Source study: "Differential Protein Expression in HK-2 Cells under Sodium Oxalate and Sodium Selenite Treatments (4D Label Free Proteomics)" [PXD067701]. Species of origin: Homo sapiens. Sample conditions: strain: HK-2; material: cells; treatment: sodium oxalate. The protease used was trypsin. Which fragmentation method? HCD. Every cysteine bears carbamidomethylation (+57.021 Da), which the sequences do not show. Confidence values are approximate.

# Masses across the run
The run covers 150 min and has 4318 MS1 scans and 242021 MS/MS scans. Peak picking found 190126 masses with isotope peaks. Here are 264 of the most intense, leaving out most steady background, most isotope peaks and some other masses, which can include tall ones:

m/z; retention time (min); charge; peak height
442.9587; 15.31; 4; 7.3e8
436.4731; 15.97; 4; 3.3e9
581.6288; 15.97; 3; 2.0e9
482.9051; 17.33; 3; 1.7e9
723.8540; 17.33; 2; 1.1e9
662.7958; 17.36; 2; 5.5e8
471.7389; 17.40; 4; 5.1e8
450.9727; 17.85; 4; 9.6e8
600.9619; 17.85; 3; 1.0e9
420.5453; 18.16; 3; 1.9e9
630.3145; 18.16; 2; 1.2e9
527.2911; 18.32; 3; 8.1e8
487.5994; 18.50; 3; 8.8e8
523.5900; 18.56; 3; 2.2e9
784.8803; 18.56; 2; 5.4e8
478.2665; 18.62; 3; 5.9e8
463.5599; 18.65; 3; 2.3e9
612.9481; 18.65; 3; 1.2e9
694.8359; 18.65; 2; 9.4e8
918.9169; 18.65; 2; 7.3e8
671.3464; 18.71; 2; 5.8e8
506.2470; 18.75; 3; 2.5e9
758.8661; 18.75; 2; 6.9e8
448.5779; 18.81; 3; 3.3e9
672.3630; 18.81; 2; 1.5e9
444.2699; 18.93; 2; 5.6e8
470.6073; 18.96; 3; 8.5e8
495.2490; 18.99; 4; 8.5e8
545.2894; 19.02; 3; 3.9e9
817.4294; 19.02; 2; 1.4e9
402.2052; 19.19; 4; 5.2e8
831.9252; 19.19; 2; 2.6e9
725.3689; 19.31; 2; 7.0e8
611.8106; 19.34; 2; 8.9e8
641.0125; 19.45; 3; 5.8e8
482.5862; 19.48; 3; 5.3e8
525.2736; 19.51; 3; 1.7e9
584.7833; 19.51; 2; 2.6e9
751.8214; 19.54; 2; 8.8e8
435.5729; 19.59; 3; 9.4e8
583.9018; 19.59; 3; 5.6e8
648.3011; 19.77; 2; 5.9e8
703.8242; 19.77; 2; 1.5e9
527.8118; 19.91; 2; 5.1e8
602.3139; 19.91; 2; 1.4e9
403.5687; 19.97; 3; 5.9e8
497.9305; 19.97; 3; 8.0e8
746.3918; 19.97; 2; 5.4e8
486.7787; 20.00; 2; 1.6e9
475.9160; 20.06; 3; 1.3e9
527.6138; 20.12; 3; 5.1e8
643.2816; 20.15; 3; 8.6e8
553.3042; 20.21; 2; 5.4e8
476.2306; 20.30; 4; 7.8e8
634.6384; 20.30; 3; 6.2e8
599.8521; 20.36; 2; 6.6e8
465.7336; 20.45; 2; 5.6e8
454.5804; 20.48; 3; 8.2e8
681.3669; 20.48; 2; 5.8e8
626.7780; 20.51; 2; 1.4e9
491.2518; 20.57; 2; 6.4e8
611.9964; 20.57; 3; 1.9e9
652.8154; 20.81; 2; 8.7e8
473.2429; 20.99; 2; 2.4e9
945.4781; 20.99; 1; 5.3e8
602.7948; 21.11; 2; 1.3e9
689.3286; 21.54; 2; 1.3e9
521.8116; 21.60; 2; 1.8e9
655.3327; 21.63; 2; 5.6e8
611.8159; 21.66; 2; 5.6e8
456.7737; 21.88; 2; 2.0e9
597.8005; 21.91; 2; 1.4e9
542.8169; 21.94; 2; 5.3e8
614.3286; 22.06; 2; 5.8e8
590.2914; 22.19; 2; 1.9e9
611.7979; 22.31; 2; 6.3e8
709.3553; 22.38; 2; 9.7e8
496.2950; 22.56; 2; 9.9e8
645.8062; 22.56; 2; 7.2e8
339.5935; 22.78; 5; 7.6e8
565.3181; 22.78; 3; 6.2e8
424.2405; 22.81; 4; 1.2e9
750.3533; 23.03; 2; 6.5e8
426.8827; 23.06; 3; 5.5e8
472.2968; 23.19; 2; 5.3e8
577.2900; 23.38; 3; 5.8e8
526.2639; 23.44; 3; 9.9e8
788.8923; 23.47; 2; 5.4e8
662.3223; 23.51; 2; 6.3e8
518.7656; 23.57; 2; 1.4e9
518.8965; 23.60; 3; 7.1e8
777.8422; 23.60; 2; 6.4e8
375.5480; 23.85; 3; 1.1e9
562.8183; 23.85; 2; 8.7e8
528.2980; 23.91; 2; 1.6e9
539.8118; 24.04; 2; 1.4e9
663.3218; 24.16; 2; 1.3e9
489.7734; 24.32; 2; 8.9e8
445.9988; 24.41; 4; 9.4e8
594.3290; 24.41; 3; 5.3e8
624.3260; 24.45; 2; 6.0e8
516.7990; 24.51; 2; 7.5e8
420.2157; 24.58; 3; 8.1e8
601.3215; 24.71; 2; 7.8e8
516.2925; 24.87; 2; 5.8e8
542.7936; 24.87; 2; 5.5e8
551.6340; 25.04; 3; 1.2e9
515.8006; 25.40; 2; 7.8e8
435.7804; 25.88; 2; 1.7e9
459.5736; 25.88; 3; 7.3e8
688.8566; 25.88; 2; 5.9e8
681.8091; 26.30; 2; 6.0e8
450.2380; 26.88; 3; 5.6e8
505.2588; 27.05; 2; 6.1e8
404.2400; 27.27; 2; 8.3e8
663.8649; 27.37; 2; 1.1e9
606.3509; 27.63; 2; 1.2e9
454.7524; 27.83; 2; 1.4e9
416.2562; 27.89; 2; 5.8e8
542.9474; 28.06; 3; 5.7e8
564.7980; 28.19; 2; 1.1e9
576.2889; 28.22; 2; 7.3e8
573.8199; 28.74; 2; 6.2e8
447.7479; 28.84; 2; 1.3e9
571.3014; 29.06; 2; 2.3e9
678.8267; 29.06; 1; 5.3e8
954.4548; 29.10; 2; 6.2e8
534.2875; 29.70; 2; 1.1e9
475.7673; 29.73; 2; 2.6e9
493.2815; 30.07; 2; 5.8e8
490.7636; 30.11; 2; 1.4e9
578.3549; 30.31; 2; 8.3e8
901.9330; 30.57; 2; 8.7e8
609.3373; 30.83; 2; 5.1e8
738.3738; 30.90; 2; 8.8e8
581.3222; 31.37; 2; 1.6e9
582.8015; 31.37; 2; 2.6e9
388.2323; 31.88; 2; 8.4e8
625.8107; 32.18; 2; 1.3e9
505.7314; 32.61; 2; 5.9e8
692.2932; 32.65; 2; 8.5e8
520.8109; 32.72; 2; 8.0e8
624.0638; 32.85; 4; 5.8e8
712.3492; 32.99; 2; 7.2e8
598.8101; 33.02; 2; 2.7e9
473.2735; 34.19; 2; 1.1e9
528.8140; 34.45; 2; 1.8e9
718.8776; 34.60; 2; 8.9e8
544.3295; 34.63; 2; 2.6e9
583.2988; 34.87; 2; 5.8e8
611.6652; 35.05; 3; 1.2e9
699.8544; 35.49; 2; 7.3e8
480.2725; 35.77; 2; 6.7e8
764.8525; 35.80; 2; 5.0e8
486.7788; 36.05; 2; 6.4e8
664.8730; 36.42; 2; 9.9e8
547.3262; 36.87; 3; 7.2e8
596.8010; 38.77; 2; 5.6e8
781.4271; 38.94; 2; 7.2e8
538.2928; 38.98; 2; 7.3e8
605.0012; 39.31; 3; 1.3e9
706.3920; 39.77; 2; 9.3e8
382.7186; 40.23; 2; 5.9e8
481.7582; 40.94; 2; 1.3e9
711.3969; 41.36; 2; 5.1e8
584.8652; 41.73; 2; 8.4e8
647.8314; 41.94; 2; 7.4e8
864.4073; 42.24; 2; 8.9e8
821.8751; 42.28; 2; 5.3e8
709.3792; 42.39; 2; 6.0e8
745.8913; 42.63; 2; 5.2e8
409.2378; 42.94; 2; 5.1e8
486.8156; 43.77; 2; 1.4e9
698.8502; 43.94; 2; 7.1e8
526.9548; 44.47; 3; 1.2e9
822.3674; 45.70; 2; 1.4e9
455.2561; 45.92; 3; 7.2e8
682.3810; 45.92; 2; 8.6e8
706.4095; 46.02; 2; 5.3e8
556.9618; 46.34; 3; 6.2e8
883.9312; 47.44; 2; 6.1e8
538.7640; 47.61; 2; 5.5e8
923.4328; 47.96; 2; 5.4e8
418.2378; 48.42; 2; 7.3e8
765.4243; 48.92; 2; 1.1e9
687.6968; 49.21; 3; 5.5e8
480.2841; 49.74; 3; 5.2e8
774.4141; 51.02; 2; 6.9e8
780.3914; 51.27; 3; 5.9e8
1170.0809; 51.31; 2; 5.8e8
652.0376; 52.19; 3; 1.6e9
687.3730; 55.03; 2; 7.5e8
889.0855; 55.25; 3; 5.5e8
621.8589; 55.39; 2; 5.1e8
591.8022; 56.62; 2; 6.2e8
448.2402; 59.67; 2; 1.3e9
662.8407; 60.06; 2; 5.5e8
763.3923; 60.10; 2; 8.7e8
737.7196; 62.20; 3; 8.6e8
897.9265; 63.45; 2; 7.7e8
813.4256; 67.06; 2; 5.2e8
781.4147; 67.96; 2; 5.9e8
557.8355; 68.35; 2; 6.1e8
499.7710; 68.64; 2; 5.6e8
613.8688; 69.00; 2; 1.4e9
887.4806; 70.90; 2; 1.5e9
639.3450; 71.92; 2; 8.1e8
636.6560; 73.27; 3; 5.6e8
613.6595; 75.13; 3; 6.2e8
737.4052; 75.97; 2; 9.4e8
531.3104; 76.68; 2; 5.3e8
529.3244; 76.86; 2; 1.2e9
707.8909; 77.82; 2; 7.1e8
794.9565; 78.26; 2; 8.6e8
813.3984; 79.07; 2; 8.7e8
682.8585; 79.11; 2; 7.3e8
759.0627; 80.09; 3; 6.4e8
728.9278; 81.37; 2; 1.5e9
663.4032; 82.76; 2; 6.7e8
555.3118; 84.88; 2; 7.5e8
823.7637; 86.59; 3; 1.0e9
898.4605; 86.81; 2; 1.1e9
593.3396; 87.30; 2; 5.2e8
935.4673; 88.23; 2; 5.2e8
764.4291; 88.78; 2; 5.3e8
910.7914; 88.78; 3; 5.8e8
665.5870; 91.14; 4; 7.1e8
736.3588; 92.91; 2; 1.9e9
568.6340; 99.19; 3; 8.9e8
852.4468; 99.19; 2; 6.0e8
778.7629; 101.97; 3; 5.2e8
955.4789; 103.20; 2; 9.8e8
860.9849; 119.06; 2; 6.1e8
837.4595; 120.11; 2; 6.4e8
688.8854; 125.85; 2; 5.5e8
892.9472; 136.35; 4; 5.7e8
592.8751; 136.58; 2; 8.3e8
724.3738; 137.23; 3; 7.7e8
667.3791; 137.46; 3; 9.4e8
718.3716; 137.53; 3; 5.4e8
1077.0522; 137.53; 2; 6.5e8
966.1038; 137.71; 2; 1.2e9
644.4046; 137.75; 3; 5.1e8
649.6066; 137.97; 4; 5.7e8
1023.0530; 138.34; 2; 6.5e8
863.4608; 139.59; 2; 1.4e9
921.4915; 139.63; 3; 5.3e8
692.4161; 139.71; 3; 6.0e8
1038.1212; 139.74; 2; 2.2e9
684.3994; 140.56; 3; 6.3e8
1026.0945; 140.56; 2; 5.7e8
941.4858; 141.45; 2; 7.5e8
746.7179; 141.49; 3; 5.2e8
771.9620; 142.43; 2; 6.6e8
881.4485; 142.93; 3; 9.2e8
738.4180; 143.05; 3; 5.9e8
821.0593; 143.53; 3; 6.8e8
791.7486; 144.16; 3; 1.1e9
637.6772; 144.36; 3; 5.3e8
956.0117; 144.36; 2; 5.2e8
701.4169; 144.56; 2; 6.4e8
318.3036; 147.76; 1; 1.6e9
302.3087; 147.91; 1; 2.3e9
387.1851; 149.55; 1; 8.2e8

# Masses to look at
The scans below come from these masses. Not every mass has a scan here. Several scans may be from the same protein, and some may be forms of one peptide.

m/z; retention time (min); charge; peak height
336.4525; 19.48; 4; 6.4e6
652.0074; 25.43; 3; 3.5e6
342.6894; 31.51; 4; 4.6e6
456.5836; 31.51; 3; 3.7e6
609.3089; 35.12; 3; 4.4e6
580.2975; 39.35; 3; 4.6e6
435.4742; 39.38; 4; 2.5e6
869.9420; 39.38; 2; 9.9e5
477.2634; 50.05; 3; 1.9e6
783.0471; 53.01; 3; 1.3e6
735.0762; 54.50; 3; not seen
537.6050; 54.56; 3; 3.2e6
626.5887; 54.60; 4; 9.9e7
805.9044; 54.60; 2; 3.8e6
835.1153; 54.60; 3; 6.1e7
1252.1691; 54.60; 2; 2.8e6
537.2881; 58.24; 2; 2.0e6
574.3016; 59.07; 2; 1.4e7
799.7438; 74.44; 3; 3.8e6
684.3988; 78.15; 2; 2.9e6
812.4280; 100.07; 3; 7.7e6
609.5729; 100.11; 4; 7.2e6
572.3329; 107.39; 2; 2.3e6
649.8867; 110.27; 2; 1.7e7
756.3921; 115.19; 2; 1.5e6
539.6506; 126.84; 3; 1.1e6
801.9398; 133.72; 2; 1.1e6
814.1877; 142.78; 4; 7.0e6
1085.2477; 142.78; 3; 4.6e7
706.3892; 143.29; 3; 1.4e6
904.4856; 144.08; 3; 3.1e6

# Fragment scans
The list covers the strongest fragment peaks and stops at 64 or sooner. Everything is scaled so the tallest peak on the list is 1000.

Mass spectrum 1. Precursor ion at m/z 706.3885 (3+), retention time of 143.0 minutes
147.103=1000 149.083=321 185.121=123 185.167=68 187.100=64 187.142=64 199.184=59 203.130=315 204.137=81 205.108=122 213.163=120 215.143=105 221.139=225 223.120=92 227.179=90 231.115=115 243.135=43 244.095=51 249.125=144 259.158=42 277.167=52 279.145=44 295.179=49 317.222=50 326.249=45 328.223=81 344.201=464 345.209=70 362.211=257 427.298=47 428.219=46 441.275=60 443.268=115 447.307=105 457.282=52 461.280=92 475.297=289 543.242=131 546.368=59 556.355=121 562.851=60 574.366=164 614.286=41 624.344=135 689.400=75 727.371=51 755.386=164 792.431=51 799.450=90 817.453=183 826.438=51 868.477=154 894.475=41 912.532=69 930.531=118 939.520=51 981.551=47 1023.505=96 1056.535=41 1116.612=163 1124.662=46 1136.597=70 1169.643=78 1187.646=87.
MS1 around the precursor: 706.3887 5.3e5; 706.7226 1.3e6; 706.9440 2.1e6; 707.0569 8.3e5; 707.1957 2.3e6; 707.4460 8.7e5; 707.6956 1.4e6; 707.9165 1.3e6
Fragment ions: {"y(7)": 755.39, "y(8)": 868.48, "y(6)": 624.34, "b(2)": 215.14, "b(10)": 1023.51, "b(3)": 328.22, "y(2)": 204.14, "b(11)": 1136.60, "a(2)": 187.14, "y(3)": 317.22, "y(9)": 981.55, "b(9)": 894.48}
Possible identities:
* TLLEGPDPAELLLMGSYLGK	fairly confident, 90%
Protein: Nuclear envelope pore membrane protein POM 121 (POM121, Q96HA1) (or a close relative)

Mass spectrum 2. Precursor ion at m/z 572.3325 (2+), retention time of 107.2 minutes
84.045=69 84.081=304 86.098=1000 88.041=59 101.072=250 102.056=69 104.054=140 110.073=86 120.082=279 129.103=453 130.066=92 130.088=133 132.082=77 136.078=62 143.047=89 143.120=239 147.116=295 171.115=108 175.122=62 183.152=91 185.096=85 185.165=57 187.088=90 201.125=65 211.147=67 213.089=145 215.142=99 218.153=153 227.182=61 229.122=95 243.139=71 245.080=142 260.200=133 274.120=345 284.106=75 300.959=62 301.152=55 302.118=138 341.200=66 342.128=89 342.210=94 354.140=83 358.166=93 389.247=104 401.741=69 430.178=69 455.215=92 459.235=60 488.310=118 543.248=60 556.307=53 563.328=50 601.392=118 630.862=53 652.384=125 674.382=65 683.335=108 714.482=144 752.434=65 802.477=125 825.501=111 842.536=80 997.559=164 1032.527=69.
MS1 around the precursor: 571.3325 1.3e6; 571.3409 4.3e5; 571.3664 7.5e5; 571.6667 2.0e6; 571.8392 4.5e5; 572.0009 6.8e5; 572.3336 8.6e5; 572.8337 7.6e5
Fragment ions: {"Imm-L/I": 86.10, "y(1)-H2O": 129.10, "a(2)": 274.12, "Imm-K-NH3": 84.08, "y(1)": 147.12, "Imm-Q": 101.07, "b(8)": 997.56, "y(6)": 714.48, "b(2)": 302.12, "y(2)": 260.20, "y(1)-NH3": 130.09, "y(5)": 601.39, "y(4)": 488.31, "y(7)-NH3": 825.50, "y(3)": 389.25, "y(7)": 842.54, "b(2)-H2O": 284.11, "Imm-E-H2O": 84.05, "b(3)": 430.18, "Imm-E": 102.06, "b(4)": 543.25, "a(1)": 88.04, "parent-H2O++": 563.33}
Possible identities:
* DWQLIVELK	confident, 99%
Protein: Eukaryotic translation initiation factor 5B (EIF5B, O60841)

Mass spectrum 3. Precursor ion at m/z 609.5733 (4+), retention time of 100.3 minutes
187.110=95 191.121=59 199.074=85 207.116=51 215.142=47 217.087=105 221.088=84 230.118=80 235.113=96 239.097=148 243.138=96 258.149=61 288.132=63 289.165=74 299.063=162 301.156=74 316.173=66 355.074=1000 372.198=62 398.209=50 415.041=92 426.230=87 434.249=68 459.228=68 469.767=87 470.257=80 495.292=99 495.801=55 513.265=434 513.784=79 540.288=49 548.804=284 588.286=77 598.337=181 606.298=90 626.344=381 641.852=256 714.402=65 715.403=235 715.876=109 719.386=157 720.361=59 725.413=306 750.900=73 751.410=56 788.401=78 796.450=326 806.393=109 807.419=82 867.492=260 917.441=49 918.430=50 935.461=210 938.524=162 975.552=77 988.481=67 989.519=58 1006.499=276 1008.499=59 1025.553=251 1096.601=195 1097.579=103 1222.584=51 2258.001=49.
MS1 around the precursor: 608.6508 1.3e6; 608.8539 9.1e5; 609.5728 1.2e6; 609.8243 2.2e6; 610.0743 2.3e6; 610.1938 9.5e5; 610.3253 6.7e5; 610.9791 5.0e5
Fragment ions: {"y(4)": 513.27, "y(5)": 626.34, "y(7)": 796.45, "y(6)": 725.41, "y(11)++": 548.80, "b(9)": 1006.50, "y(8)": 867.49, "y(13)++": 641.85, "y(10)": 1025.55, "b(8)": 935.46, "y(11)": 1096.60, "y(12)++": 598.34, "y(9)": 938.52, "b(6)": 719.39, "internal ES": 217.09, "internal SV": 187.11, "b(5)": 606.30, "y(9)++": 469.77, "y(3)": 426.23, "internal ES-H2O": 199.07, "internal ASA": 230.12, "b(7)-H2O": 788.40, "b(5)-H2O": 588.29, "y(2)": 289.17, "internal ASAA": 301.16, "y(15)++": 750.90, "b(8)-H2O++": 459.23, "y(8)++": 434.25, "b(9)-H2O": 988.48, "internal SVA": 258.15, "b(11)-H2O": 1222.58, "b(8)-NH3": 918.43, "b(8)-H2O": 917.44, "y(11)-NH3++": 540.29}
Possible identities:
* KNFESLSEAFSVASAAAVLSHNR	confident, 99%
Protein: Dolichyl-diphosphooligosaccharide--protein glycosyltransferase subunit 2 (RPN2, P04844)

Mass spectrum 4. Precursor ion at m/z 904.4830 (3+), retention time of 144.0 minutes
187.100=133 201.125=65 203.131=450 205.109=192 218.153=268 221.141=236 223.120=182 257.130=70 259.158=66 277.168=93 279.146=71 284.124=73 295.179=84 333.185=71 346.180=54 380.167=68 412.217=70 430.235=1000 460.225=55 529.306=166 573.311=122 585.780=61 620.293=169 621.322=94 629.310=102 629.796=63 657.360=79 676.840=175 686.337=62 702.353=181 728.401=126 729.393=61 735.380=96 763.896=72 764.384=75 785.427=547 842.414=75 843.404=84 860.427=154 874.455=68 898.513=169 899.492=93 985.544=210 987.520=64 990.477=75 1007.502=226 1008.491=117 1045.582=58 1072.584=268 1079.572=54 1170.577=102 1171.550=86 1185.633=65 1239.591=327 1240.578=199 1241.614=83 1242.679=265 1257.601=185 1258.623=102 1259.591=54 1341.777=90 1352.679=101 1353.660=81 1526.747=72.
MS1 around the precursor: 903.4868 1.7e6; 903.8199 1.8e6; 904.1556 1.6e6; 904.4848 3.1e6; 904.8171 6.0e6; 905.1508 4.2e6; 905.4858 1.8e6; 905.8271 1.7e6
Fragment ions: {"y(4)": 430.24, "y(8)": 785.43, "b(11)-H2O": 1239.59, "y(2)": 218.15, "y(11)": 1072.58, "y(13)": 1242.68, "b(9)": 1007.50, "y(10)": 985.54, "b(11)-NH3": 1240.58, "b(11)": 1257.60, "b(6)": 702.35, "y(9)": 898.51, "y(5)": 529.31, "b(8)": 860.43, "y(7)": 728.40, "b(5)": 573.31, "b(10)": 1170.58, "b(12)-H2O": 1352.68, "y(14)": 1341.78, "b(8)-NH3": 843.40, "b(12)-NH3": 1353.66, "y(6)": 657.36, "b(8)-H2O": 842.41, "b(9)-NH3": 990.48, "b(14)": 1526.75, "y(3)": 333.19, "y(4)-H2O": 412.22, "internal GAQ": 257.13, "y(2)-NH3": 201.13, "b(4)": 460.23, "b(3)": 346.18}
Possible identities:
* PFTNLESAFYSIVGLSSLGAQVPDAK	confident, 99%
Protein: Dolichyl-diphosphooligosaccharide--protein glycosyltransferase subunit 2 (RPN2, P04844)

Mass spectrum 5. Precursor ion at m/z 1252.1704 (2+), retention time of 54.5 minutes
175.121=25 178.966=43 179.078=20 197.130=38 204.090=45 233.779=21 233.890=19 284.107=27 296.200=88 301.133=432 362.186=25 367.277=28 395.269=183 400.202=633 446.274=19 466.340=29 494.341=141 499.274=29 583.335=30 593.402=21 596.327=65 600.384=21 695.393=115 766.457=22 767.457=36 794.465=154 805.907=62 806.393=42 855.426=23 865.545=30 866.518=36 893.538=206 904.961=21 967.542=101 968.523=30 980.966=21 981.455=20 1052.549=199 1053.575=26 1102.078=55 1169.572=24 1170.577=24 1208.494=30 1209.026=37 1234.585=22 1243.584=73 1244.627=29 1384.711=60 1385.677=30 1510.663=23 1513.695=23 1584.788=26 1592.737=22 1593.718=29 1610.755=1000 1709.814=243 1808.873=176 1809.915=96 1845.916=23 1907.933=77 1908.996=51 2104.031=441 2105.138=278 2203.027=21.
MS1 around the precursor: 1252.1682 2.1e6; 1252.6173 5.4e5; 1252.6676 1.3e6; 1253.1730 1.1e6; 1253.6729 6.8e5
Fragment ions: {"y(15)": 1610.76, "b(3)": 400.20, "b(2)": 301.13, "y(16)": 1709.81, "b(8)": 893.54, "y(20)++": 1052.55, "internal VPVV": 395.27, "b(7)": 794.47, "b(6)": 695.39, "y(8)": 967.54, "internal VPV": 296.20, "b(5)": 596.33, "y(15)++": 805.91, "y(13)": 1384.71, "y(21)++": 1102.08, "internal VP": 197.13, "y(1)": 175.12, "y(10) iso1": 1170.58, "y(10)": 1169.57, "y(16)++": 855.43, "y(14)": 1513.70, "y(15)-H2O": 1592.74, "y(5)": 600.38, "y(17)++": 904.96}
Possible identities:
* YHVPVVVVPEGSASDTHEQAILR	confident, 99%
Protein: Dolichyl-diphosphooligosaccharide--protein glycosyltransferase subunit 2 (RPN2, P04844)

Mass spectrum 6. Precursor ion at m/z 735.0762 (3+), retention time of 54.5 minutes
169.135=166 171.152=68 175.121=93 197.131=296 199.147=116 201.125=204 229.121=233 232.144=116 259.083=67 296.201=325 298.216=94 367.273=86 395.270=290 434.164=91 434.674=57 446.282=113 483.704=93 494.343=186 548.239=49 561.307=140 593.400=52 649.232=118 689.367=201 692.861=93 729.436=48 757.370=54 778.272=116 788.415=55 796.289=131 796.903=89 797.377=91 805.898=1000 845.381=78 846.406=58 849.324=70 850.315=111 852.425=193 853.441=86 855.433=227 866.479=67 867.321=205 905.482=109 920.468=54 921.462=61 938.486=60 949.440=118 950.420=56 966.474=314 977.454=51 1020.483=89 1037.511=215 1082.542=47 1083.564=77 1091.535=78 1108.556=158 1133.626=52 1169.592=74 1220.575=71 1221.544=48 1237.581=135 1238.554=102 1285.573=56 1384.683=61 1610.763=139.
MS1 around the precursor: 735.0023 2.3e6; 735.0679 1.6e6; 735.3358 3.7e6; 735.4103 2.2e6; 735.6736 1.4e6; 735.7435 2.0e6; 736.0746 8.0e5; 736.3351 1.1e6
Compared with scan 5, this peptide measures about 300.12 Da lighter. Shared peaks include that scan's y(1), y(10), y(13), y(15), y(15)++ and y(16)++. Shifted by that mass: that scan's b(5) to 296.20 (b(3) here), b(6) to 395.27 (b(4) here), b(7) to 494.34 (b(5) here).
Fragment ions: {"y(15)++": 805.90, "b(3)": 296.20, "b(2)": 197.13, "b(4)": 395.27, "y(16)++": 855.43, "b(5)": 494.34, "a(2)": 169.14, "y(15)": 1610.76, "internal VV": 199.15, "internal VVV": 298.22, "y(13)++": 692.86, "y(1)": 175.12, "y(15)-NH3++": 797.38, "y(15)-H2O++": 796.90, "a(4)": 367.27, "y(10)": 1169.59, "internal VV-CO": 171.15, "y(7)": 866.48, "y(13)": 1384.68, "y(16)-H2O++": 846.41, "y(14)++": 757.37, "b(6)": 593.40, "y(6)": 729.44, "y(9)": 1082.54}
Possible identities:
* VPVVVVPEGSASDTHEQAILR	confident, 99%
Protein: Dolichyl-diphosphooligosaccharide--protein glycosyltransferase subunit 2 (RPN2, P04844)

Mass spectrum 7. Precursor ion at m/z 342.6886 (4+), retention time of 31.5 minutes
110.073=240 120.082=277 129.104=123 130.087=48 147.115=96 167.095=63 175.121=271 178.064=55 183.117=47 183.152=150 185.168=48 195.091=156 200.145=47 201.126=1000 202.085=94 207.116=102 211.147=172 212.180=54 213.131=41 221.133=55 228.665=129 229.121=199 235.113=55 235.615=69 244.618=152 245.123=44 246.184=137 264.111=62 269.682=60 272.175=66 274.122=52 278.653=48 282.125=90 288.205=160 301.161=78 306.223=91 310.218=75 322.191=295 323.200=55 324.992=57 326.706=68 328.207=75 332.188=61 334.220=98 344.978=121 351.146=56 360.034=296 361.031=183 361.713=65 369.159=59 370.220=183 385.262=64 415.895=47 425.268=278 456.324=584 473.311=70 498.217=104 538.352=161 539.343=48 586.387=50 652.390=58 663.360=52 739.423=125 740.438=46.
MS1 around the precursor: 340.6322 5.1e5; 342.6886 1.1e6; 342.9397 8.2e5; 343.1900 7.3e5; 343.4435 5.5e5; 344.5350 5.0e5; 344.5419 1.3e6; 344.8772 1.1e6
Fragment ions: {"y(3)": 425.27, "Imm-F": 120.08, "y(1)": 175.12, "Imm-H": 110.07, "y(6)++": 370.22, "y(4)": 538.35, "y(2)": 288.21, "y(6)": 739.42, "b(5)-H2O": 498.22, "b(3)": 282.13, "y(5)++": 326.71, "b(3)-H2O": 264.11, "y(4)++": 269.68, "b(4)": 369.16, "y(5)": 652.39, "b(4)-H2O": 351.15, "y(3)++": 213.13}
Possible identities:
* SGHSFLSNLHLR	confident, 99%
Protein: Tumor necrosis factor ligand superfamily member 10 (TNFSF10, P50591)

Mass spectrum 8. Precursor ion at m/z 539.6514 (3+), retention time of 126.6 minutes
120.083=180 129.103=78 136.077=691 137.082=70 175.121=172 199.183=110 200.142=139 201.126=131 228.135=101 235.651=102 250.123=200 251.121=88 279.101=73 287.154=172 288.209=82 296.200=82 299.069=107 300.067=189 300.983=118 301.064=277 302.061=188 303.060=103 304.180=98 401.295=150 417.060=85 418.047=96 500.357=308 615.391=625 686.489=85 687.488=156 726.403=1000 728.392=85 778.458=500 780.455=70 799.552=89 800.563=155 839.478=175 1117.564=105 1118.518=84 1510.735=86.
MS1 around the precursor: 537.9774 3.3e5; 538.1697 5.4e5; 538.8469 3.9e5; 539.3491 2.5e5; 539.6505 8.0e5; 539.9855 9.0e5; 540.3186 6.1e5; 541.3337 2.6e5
Fragment ions: {"b(6)": 726.40, "Imm-Y": 136.08, "y(5)": 615.39, "y(6)": 778.46, "y(4)": 500.36, "Imm-F": 120.08, "b(7)": 839.48, "y(1)": 175.12, "b(2)-NH3": 287.15, "y(3)": 401.30, "b(9)": 1117.56, "b(2)": 304.18, "y(2)": 288.21, "internal YD": 279.10, "Imm-Y iso1": 137.08}
Possible identities:
* FRPPLDIYDVLIR	confident, 99%
Protein: Nucleolar protein 6 (NOL6, Q9H6R4)

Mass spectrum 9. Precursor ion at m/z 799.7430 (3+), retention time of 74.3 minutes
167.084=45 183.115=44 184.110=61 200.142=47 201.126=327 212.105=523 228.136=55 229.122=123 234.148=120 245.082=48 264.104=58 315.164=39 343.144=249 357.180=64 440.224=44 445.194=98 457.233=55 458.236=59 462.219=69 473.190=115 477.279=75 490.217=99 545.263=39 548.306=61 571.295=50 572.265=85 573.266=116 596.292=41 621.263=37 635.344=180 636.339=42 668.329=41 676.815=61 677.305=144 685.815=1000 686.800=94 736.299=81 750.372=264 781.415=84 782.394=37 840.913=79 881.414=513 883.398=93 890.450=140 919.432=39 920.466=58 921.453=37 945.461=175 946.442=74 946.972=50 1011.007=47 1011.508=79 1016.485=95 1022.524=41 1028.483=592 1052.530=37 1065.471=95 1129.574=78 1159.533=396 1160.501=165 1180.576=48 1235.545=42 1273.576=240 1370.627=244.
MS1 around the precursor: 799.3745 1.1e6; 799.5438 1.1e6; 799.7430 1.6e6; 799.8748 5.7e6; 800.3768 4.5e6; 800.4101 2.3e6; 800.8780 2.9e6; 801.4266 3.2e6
Fragment ions: {"b(16)-H2O++": 881.41, "b(16)++": 890.45, "b(8)": 883.40, "b(15)++": 840.91, "b(18)++ iso1": 1011.51, "y(2)": 264.10, "b(17)++": 946.97, "b(11)": 1180.58, "b(18)++": 1011.01, "b(5)": 596.29}
Possible identities:
* LMDHVGTEPSIKEDQVIQLMN	leaning, 70%
Protein: Dolichyl-diphosphooligosaccharide--protein glycosyltransferase subunit 2 (RPN2, P04844), if the peptide is right

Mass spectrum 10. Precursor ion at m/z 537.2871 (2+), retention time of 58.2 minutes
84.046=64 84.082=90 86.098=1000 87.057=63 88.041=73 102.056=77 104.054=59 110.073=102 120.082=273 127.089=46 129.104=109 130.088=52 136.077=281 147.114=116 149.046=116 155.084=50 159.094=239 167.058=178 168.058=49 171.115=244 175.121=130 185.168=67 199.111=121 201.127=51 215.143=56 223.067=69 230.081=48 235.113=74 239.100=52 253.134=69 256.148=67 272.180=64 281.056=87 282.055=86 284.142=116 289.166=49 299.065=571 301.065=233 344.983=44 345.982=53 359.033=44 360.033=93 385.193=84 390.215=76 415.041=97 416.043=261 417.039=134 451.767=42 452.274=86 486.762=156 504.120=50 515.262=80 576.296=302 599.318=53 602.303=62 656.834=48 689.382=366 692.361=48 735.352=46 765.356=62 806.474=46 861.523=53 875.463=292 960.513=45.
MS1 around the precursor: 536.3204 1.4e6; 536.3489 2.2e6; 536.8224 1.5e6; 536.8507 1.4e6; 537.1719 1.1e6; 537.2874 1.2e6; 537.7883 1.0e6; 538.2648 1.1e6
Fragment ions: {"Imm-L/I": 86.10, "y(5)": 689.38, "y(4)": 576.30, "y(6)": 875.46, "a(2)": 171.12, "Imm-W": 159.09, "y(7)++": 486.76, "y(1)": 175.12, "b(2)": 199.11, "b(3)": 385.19, "y(3)": 390.22, "Imm-N": 87.06}
Possible identities:
* TPWLWNTR	confident, 99%
Protein: Ceramide synthase 6 (CERS6, Q6ZMG9)

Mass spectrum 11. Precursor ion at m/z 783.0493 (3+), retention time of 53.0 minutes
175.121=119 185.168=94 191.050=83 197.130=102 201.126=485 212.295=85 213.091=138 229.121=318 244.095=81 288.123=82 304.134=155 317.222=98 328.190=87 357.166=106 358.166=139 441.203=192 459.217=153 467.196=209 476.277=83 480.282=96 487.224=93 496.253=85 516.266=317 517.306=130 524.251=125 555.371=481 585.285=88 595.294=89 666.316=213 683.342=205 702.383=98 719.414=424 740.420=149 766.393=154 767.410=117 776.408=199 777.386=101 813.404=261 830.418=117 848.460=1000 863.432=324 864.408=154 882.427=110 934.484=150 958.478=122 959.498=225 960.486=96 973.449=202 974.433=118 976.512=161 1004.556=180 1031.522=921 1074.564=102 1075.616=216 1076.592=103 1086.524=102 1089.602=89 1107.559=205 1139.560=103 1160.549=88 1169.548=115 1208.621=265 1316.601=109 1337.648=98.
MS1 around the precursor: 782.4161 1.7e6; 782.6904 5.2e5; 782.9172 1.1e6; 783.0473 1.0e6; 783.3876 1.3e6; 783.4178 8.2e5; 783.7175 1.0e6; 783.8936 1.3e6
Fragment ions: {"y(11)": 1031.52, "y(9)": 863.43, "y(11)++": 516.27, "b(8)": 813.40, "b(7)": 666.32, "b(9)": 973.45, "y(8)": 776.41, "y(10)-NH3++": 459.22, "y(10)": 934.48, "y(5)": 517.31, "b(5)": 524.25, "y(1)": 175.12, "b(11)-H2O": 1169.55, "b(12)": 1316.60, "b(10)": 1086.52, "parent-NH3+++": 777.39, "y(19)-NH3++": 960.49, "b(9)++": 487.22, "b(6)": 595.29, "y(12)": 1160.55, "b(11)-H2O++": 585.29}
Possible identities:
* SGEHIAAFCLTEPASGSDAASIR	fairly confident, 90%
Protein: Complex I assembly factor ACAD9, mitochondrial (ACAD9, Q9H845)

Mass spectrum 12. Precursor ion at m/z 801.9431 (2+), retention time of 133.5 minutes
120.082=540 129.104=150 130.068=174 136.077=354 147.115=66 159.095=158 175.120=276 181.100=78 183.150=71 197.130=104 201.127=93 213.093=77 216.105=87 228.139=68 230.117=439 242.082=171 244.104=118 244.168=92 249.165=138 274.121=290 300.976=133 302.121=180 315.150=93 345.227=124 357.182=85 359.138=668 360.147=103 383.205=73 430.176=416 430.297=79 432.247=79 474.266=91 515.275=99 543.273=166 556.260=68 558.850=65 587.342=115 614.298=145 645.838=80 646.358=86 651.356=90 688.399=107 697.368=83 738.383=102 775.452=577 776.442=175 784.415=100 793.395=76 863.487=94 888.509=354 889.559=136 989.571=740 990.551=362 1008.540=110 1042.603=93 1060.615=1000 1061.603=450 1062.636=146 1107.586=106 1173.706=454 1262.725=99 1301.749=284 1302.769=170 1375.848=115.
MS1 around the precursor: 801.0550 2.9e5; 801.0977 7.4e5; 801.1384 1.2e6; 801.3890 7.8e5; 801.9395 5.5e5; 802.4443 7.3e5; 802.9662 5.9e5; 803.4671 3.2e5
Fragment ions: {"y(10)": 1060.62, "y(9)": 989.57, "b(3)": 359.14, "y(11)": 1173.71, "b(4)": 430.18, "y(8)": 888.51, "a(2)": 274.12, "y(13)": 1301.75, "y(1)": 175.12, "b(2)": 302.12, "Imm-W": 159.10, "b(6)": 614.30, "y(3)": 345.23, "y(5)": 587.34, "y(6)": 688.40, "internal IS": 201.13, "y(10)-H2O": 1042.60, "y(4)": 474.27}
Possible identities:
* DWGALATISTLEAVR	confident, 99%
Protein: Protein CREG1 (CREG1, O75629)

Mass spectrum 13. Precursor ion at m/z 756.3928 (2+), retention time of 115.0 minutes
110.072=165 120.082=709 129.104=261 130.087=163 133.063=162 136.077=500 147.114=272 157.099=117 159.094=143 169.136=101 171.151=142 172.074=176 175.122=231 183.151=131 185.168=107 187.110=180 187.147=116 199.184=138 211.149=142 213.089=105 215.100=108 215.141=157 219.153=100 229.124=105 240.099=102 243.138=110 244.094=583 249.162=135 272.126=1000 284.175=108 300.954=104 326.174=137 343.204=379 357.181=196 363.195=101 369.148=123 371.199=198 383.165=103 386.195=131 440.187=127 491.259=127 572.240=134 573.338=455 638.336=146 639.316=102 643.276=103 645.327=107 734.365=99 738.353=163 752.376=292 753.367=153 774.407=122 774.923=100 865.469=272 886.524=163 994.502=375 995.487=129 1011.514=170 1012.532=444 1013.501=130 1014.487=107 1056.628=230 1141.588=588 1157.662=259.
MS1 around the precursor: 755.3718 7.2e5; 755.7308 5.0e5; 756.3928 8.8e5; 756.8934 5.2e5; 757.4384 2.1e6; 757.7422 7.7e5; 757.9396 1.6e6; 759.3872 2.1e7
Fragment ions: {"b(3)": 272.13, "Imm-F": 120.08, "y(9)": 1141.59, "y(3)-NH3": 343.20, "y(8)": 994.50, "y(6)": 752.38, "y(7)": 865.47, "y(1)": 147.11, "a(2)": 129.10, "b(4)": 371.20, "internal ELN": 357.18, "y(1)-NH3": 130.09, "y(5)": 638.34, "y(4)": 491.26, "b(2)": 157.10}
Possible identities:
* VGDVFELNFMNVK	confident, 99%
Protein: Dolichyl-diphosphooligosaccharide--protein glycosyltransferase subunit 2 (RPN2, P04844)

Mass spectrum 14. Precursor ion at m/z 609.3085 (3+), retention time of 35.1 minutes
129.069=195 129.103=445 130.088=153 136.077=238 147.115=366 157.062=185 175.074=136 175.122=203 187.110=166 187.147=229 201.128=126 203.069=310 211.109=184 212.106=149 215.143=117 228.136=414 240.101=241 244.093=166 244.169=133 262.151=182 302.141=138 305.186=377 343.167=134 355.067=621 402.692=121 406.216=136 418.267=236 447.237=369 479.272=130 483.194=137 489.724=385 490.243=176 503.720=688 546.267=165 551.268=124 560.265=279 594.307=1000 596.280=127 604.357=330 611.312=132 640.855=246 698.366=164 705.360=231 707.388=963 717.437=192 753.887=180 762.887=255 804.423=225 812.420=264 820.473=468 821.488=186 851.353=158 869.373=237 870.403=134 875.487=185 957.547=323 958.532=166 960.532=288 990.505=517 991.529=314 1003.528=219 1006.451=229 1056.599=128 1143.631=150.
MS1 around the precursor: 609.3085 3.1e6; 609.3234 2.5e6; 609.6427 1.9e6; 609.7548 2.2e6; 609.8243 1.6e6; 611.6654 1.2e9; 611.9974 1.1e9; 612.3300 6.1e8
Fragment ions: {"y(5)": 594.31, "y(6)": 707.39, "b(9)++": 503.72, "y(7)": 820.47, "y(4)": 447.24, "y(8)": 957.55, "b(2)": 203.07, "b(10)++": 560.27, "y(14)++": 812.42, "y(13)++": 762.89, "y(11)++": 640.86, "b(8)": 869.37, "b(9)": 1006.45, "y(1)": 175.12, "y(13)-H2O++": 753.89, "y(12)++": 698.37, "b(8)-H2O": 851.35, "y(10)": 1143.63, "b(3)": 302.14, "a(2)": 175.07, "y(8)++": 479.27, "y(9)": 1056.60}
Possible identities:
* SDVEDHSVHLLFSANR	confident, 99%
Protein: Thymidylate kinase (DTYMK, P23919)

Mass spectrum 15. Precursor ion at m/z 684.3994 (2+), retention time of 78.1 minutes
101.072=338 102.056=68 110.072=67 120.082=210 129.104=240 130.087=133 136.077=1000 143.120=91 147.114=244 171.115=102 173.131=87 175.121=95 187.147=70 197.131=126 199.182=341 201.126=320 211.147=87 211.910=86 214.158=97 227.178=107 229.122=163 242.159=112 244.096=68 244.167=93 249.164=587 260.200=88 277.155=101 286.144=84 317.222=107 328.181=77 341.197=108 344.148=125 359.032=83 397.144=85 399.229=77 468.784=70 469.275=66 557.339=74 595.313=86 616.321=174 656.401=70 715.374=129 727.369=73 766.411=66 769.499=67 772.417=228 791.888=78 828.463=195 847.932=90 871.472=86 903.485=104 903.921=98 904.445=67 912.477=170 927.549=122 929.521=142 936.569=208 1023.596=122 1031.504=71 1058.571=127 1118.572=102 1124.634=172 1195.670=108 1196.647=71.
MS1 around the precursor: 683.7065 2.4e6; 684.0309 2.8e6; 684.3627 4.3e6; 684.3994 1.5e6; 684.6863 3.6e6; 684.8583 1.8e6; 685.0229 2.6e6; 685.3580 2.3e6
Fragment ions: {"Imm-Q": 101.07, "y(7)": 828.46, "y(5)": 616.32, "y(6)": 715.37, "y(9)": 1058.57, "y(8)": 927.55, "y(1)": 175.12, "b(2)": 211.15}
Possible identities:
* LPVMVIVTPQDR	leaning, 80%
Protein: Nucleolar protein 6 (NOL6, Q9H6R4), if the peptide is right

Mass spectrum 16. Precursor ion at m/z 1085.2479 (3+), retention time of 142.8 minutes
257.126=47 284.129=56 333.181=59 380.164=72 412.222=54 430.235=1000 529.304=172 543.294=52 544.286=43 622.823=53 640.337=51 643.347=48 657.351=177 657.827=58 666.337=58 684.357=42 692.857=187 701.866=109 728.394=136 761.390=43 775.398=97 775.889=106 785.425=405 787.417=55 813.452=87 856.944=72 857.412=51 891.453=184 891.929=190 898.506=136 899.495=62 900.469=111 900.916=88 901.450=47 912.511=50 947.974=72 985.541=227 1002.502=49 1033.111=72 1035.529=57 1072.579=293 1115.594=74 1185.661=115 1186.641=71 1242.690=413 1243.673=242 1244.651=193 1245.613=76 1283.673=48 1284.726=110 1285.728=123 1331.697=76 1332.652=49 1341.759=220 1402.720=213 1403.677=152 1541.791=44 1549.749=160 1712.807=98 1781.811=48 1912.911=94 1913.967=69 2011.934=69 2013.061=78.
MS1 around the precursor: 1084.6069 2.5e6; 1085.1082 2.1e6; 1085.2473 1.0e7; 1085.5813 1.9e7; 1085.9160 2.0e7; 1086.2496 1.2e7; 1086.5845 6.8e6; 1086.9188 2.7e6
Compared with scan 4, this peptide measures about 542.29 Da heavier. Shared peaks include scan 4's y(6), y(7), y(8), y(9), y(10), y(11), y(13) and y(14). Shifted by that mass: scan 4's b(4) to 1002.50 (b(9) here), b(5) to 1115.59 (b(10) here), b(6) to 1244.65 (b(11) here), b(8) to 1402.72 (b(13) here).
Fragment ions: {"y(4)": 430.24, "y(13)": 1242.69, "y(8)": 785.43, "y(11)": 1072.58, "y(10)": 985.54, "y(14)": 1341.76, "b(13)": 1402.72, "b(11)": 1244.65, "b(16)-NH3++": 891.93, "b(13)-H2O++": 692.86, "b(16)-H2O++": 891.45, "y(6)": 657.35, "y(5)": 529.30, "b(14)": 1549.75, "y(7)": 728.39, "y(9)": 898.51, "y(12)": 1185.66, "b(13)++": 701.87, "b(15)": 1712.81, "b(14)++": 775.40, "b(17)": 1912.91, "b(12)": 1331.70, "b(10)": 1115.59, "b(17)-H2O++": 947.97, "y(3)": 333.18, "b(12)-NH3++": 657.83, "b(12)++": 666.34, "internal PDA": 284.13, "b(7)": 787.42, "y(4)-H2O": 412.22, "b(11)++": 622.82, "b(5)": 543.29, "b(6)": 640.34, "b(9)": 1002.50, "internal GAQ": 257.13}
Possible identities:
* ASLDRPFTNLESAFYSIVGLSSLGAQVPDAK	confident, 99%
Protein: Dolichyl-diphosphooligosaccharide--protein glycosyltransferase subunit 2 (RPN2, P04844)

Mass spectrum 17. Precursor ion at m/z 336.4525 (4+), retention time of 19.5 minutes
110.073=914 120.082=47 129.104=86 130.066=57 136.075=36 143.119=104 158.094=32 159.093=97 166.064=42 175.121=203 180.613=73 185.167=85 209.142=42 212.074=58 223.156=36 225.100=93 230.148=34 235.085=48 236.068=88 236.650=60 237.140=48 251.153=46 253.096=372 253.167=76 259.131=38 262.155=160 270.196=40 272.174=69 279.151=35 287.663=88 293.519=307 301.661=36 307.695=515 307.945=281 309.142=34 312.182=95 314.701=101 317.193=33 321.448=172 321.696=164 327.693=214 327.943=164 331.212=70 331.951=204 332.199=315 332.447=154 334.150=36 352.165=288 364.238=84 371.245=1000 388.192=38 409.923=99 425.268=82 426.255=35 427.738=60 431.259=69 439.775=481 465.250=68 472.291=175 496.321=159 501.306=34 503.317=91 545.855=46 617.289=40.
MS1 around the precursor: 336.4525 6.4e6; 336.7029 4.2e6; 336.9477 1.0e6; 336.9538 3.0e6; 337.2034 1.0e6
Fragment ions: {"y(6)++": 371.25, "Imm-H": 110.07, "y(10)++++": 307.70, "y(7)++": 439.78, "b(2)": 253.10, "parent-NH3++++": 332.20, "y(7)+++": 293.52, "b(3)": 352.17, "y(10)++++ iso1": 307.95, "parent-H2O++++": 331.95, "y(1)": 175.12, "y(4)": 472.29, "y(2)": 262.16, "y(8)++": 496.32, "parent-NH3++++ iso1": 332.45, "y(5)++": 314.70, "y(10)+++": 409.92, "a(2)": 225.10, "y(9)+++": 364.24, "y(8)+++": 331.21, "y(7)-NH3++": 431.26, "b(4)": 465.25, "b(7)-NH3++": 427.74, "y(4)++": 236.65, "b(2)-H2O": 235.09, "internal HV": 237.14, "y(9)++": 545.86, "internal LH": 251.15, "internal HV-CO": 209.14, "internal LR": 270.20, "b(5)++": 301.66, "b(3)-H2O": 334.15, "internal LH-CO": 223.16, "y(1)-NH3": 158.09}
Possible identities:
* DHVLHLRPLSR	confident, 99%
Protein: Nucleolar protein 6 (NOL6, Q9H6R4)

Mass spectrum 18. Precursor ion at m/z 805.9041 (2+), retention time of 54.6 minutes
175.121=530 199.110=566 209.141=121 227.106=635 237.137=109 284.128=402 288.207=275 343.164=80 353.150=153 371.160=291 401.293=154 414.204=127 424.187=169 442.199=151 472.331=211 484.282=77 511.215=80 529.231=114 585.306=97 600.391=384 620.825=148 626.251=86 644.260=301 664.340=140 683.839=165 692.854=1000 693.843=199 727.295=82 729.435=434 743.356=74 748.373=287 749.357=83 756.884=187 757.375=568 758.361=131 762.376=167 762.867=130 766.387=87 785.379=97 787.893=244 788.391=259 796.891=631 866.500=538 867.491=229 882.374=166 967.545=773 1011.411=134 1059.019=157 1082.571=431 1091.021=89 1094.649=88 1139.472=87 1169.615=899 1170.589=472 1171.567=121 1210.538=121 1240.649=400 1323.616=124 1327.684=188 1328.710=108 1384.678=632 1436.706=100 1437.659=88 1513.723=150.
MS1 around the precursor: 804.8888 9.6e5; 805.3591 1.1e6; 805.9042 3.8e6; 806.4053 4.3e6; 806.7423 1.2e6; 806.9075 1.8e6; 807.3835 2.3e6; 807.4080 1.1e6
Relative to scan 6, this peptide measures about 592.41 Da lighter. Shared peaks include that scan's y(1), y(6), y(10), y(13)++ and y(14)++.
Fragment ions: {"y(13)++": 692.85, "y(10)": 1169.62, "y(8)": 967.55, "b(2)": 227.11, "parent-H2O++": 796.89, "y(14)++": 757.38, "a(2)": 199.11, "y(7)": 866.50, "y(1)": 175.12, "y(6)": 729.44, "y(9)": 1082.57, "b(3)": 284.13, "y(11)": 1240.65, "y(5)": 600.39, "b(7)": 644.26, "b(4)": 371.16, "y(14)-H2O++": 748.37, "y(2)": 288.21, "y(4)": 472.33, "y(12)": 1327.68, "b(5)-H2O": 424.19, "b(9)": 882.37, "y(13)-H2O++": 683.84, "y(3)": 401.29, "b(4)-H2O": 353.15, "b(5)": 442.20, "y(11)++": 620.83, "y(12)++": 664.34, "b(10)": 1011.41, "a(5)": 414.20, "b(6)": 529.23, "y(10)++": 585.31, "b(11)": 1139.47, "b(7)-H2O": 626.25, "b(8)-H2O": 727.30, "b(6)-H2O": 511.22, "a(4)": 343.16, "y(8)++": 484.28}
Possible identities:
* PEGSASDTHEQAILR	confident, 99%
Protein: Dolichyl-diphosphooligosaccharide--protein glycosyltransferase subunit 2 (RPN2, P04844)

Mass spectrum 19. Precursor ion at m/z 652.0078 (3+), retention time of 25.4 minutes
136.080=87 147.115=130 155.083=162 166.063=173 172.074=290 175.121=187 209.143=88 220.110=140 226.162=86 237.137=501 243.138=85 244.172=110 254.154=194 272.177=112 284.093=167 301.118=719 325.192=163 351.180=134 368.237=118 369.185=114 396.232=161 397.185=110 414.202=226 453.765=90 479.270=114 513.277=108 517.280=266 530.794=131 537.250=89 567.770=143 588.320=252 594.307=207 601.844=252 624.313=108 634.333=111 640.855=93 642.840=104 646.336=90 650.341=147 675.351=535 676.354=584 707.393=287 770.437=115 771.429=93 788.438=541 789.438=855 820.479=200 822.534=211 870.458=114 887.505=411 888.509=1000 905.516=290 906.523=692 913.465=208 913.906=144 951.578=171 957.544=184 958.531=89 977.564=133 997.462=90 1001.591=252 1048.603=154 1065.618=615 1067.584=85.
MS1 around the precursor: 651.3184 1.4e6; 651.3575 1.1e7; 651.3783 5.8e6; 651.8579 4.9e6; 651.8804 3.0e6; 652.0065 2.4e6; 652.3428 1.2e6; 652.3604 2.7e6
Compared with scan 14, the neutral mass is about 128.10 Da heavier. Recurring here: that scan's y(1), y(5), y(6), y(7), y(8), y(8)++ and y(11)++. Shifted by that mass, divided by the ion's charge: that scan's b(8) to 997.46 (b(9) here), b(9)++ to 567.77 (b(10)++ here), b(10)++ to 624.31 (b(11)++ here).
Fragment ions: {"y(6)": 707.39, "y(16)++": 913.47, "y(5)": 594.31, "y(7)": 820.48, "y(1)": 175.12, "y(8)": 957.54, "b(10)++": 567.77, "y(8)++": 479.27, "b(7)-H2O++": 397.19, "b(11)++": 624.31, "y(11)++": 640.86, "parent-NH3+++": 646.34, "b(9)": 997.46}
Possible identities:
* KSDVEDHSVHLLFSANR	fairly confident, 90%
Protein: Thymidylate kinase (DTYMK, P23919)

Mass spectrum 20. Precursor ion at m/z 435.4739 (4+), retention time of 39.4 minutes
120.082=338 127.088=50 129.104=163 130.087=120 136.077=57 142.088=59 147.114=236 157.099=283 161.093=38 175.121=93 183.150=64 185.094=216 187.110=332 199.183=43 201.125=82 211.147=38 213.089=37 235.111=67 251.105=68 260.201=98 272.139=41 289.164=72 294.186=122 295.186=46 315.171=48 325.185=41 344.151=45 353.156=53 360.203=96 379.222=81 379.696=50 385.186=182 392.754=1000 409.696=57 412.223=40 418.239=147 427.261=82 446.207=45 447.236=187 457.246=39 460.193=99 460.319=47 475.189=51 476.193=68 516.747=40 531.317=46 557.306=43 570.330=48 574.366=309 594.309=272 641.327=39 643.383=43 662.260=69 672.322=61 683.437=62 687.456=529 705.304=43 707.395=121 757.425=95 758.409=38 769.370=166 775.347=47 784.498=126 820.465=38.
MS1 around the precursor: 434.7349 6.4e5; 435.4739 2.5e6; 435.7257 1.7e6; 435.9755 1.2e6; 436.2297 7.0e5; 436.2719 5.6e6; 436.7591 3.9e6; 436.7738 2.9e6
Relative to scan 14, this peptide measures about 87.04 Da lighter. The peaks in common include that scan's y(1), y(4), y(5), y(6) and y(7). Shifted by that mass, divided by the ion's charge: that scan's b(9)++ to 460.19 (b(8)++ here), b(10)++ to 516.75 (b(9)++ here).
Fragment ions: {"Imm-F": 120.08, "a(2)": 187.11, "y(5)": 594.31, "y(4)": 447.24, "y(6)": 707.40, "b(8)++": 460.19, "y(3)": 360.20, "y(1)": 175.12, "y(2)": 289.16, "b(3)": 344.15, "y(2)-NH3": 272.14, "b(9)++": 516.75, "y(7)": 820.47}
Possible identities:
* DVEDHSVHLLFSANR	confident, 99%
Protein: Thymidylate kinase (DTYMK, P23919)

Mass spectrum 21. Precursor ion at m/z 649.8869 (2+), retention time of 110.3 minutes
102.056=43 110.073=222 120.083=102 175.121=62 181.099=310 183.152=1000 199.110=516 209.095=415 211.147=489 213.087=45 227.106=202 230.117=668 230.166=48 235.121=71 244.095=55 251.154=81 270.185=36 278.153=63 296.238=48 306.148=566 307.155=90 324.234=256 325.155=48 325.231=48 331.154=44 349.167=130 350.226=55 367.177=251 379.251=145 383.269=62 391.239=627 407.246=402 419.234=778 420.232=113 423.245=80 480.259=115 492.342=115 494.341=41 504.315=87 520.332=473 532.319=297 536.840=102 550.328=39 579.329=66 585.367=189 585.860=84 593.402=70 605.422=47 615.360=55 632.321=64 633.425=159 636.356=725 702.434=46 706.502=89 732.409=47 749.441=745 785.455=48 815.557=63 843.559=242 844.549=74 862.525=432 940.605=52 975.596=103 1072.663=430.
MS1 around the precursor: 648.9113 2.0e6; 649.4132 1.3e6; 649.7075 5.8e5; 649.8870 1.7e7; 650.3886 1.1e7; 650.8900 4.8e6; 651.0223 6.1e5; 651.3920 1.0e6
Fragment ions: {"internal PL-CO": 183.15, "b(4)-H2O": 419.23, "y(7)": 749.44, "y(6)": 636.36, "y(2)": 230.12, "b(3)-H2O": 306.15, "a(2)": 199.11, "internal PL": 211.15, "y(8)": 862.53, "y(10)": 1072.66, "b(2)-H2O": 209.10, "internal GVLH": 407.25, "b(5)-H2O": 532.32, "internal PLL": 324.23, "y(3)": 367.18, "Imm-H": 110.07, "b(2)": 227.11, "y(11)++": 585.37, "y(3)-H2O": 349.17, "y(4)": 480.26, "y(9)": 975.60, "y(10)++": 536.84, "internal LH": 251.15, "y(8)-NH3++": 423.25, "internal HP": 235.12, "y(5)": 579.33, "internal LLGV": 383.27, "y(7)-NH3": 732.41, "b(7)-H2O": 702.43, "y(2)-NH3": 213.09, "a(1)": 102.06, "internal PLLLG": 494.34, "b(5)": 550.33, "internal LGV": 270.19}
Possible identities:
* EPPLLLGVLHPN	confident, 99%
Protein: Adipocyte plasma membrane-associated protein (APMAP, Q9HDC9)

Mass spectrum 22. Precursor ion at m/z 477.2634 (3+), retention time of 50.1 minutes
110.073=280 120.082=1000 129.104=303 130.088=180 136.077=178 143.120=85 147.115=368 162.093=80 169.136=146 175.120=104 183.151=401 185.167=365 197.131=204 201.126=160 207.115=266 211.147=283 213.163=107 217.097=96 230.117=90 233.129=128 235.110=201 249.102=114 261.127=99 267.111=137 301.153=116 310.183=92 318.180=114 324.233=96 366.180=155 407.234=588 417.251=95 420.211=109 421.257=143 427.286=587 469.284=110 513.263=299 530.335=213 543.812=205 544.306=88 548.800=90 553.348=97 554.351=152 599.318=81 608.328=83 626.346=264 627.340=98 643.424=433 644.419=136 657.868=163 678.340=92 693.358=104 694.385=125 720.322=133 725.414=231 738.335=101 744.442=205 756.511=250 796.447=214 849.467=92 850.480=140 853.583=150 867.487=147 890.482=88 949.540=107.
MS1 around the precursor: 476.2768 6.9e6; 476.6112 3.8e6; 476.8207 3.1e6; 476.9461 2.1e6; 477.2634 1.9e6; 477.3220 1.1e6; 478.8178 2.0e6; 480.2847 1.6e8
Against scan 3, this peptide measures about 1005.50 Da lighter. Recurring here: that scan's y(4), y(5), y(6), y(7), y(8) and y(11)++.
Fragment ions: {"Imm-F": 120.08, "y(4)": 513.26, "Imm-H": 110.07, "a(2)": 207.12, "y(5)": 626.35, "y(6)": 725.41, "y(7)": 796.45, "b(2)": 235.11, "y(8)": 867.49, "internal ASAA": 301.15, "y(1)": 175.12, "b(2)-H2O": 217.10, "y(8)-H2O": 849.47, "internal ASA": 230.12, "y(11)++": 548.80, "y(5)-H2O": 608.33}
Possible identities:
* FSVASAAAVLSHNR	confident, 99%
Protein: Dolichyl-diphosphooligosaccharide--protein glycosyltransferase subunit 2 (RPN2, P04844)

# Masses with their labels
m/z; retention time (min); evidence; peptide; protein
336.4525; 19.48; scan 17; DHVLHLRPLSR; NOL6
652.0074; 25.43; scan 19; KSDVEDHSVHLLFSANR; DTYMK
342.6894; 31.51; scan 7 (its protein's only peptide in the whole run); SGHSFLSNLHLR; TNFSF10 (rests on one peptide)
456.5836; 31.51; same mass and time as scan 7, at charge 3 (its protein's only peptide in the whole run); SGHSFLSNLHLR; TNFSF10 (rests on one peptide)
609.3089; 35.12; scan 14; SDVEDHSVHLLFSANR; DTYMK
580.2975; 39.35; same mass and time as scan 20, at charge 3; DVEDHSVHLLFSANR; DTYMK
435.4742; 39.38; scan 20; DVEDHSVHLLFSANR; DTYMK
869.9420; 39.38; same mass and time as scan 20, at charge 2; DVEDHSVHLLFSANR; DTYMK
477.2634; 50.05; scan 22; FSVASAAAVLSHNR; RPN2
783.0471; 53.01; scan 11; SGEHIAAFCLTEPASGSDAASIR; ACAD9
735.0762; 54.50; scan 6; VPVVVVPEGSASDTHEQAILR; RPN2
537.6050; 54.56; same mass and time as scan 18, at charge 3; PEGSASDTHEQAILR; RPN2
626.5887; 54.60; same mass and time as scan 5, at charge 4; YHVPVVVVPEGSASDTHEQAILR; RPN2
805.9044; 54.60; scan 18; PEGSASDTHEQAILR; RPN2
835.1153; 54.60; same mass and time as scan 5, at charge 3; YHVPVVVVPEGSASDTHEQAILR; RPN2
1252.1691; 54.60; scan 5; YHVPVVVVPEGSASDTHEQAILR; RPN2
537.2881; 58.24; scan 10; TPWLWNTR; CERS6
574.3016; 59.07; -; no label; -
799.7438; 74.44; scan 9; LMDHVGTEPSIKEDQVIQLMN (uncertain); RPN2, if the peptide is right
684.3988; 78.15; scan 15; LPVMVIVTPQDR (uncertain); NOL6, if the peptide is right
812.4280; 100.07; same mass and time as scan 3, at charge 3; KNFESLSEAFSVASAAAVLSHNR; RPN2
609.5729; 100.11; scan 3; KNFESLSEAFSVASAAAVLSHNR; RPN2
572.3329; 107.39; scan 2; DWQLIVELK; EIF5B
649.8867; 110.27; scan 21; EPPLLLGVLHPN; APMAP
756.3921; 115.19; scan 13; VGDVFELNFMNVK; RPN2
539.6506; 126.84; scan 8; FRPPLDIYDVLIR; NOL6
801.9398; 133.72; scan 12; DWGALATISTLEAVR; CREG1
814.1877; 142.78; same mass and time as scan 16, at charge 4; ASLDRPFTNLESAFYSIVGLSSLGAQVPDAK; RPN2
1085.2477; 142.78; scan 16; ASLDRPFTNLESAFYSIVGLSSLGAQVPDAK; RPN2
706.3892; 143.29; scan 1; TLLEGPDPAELLLMGSYLGK; POM121 (or a close relative)
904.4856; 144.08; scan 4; PFTNLESAFYSIVGLSSLGAQVPDAK; RPN2

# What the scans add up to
- Scans 3, 4, 5, 6, 13, 16, 18 and 22: 8 peptides of Dolichyl-diphosphooligosaccharide--protein glycosyltransferase subunit 2 (RPN2, P04844). These scans cover residues 39-69, 244-289 and 328-340 of its 631 residues. Scan 9 may belong here too.
- Scans 8 and 17: 2 peptides of Nucleolar protein 6 (NOL6, Q9H6R4). These scans cover residues 471-481 and 1001-1013 of its 1146 residues. Scan 15 may belong here too.
- Scans 14, 19 and 20: 3 peptides of Thymidylate kinase (DTYMK, P23919). These scans cover residues 60-76 of its 212 residues.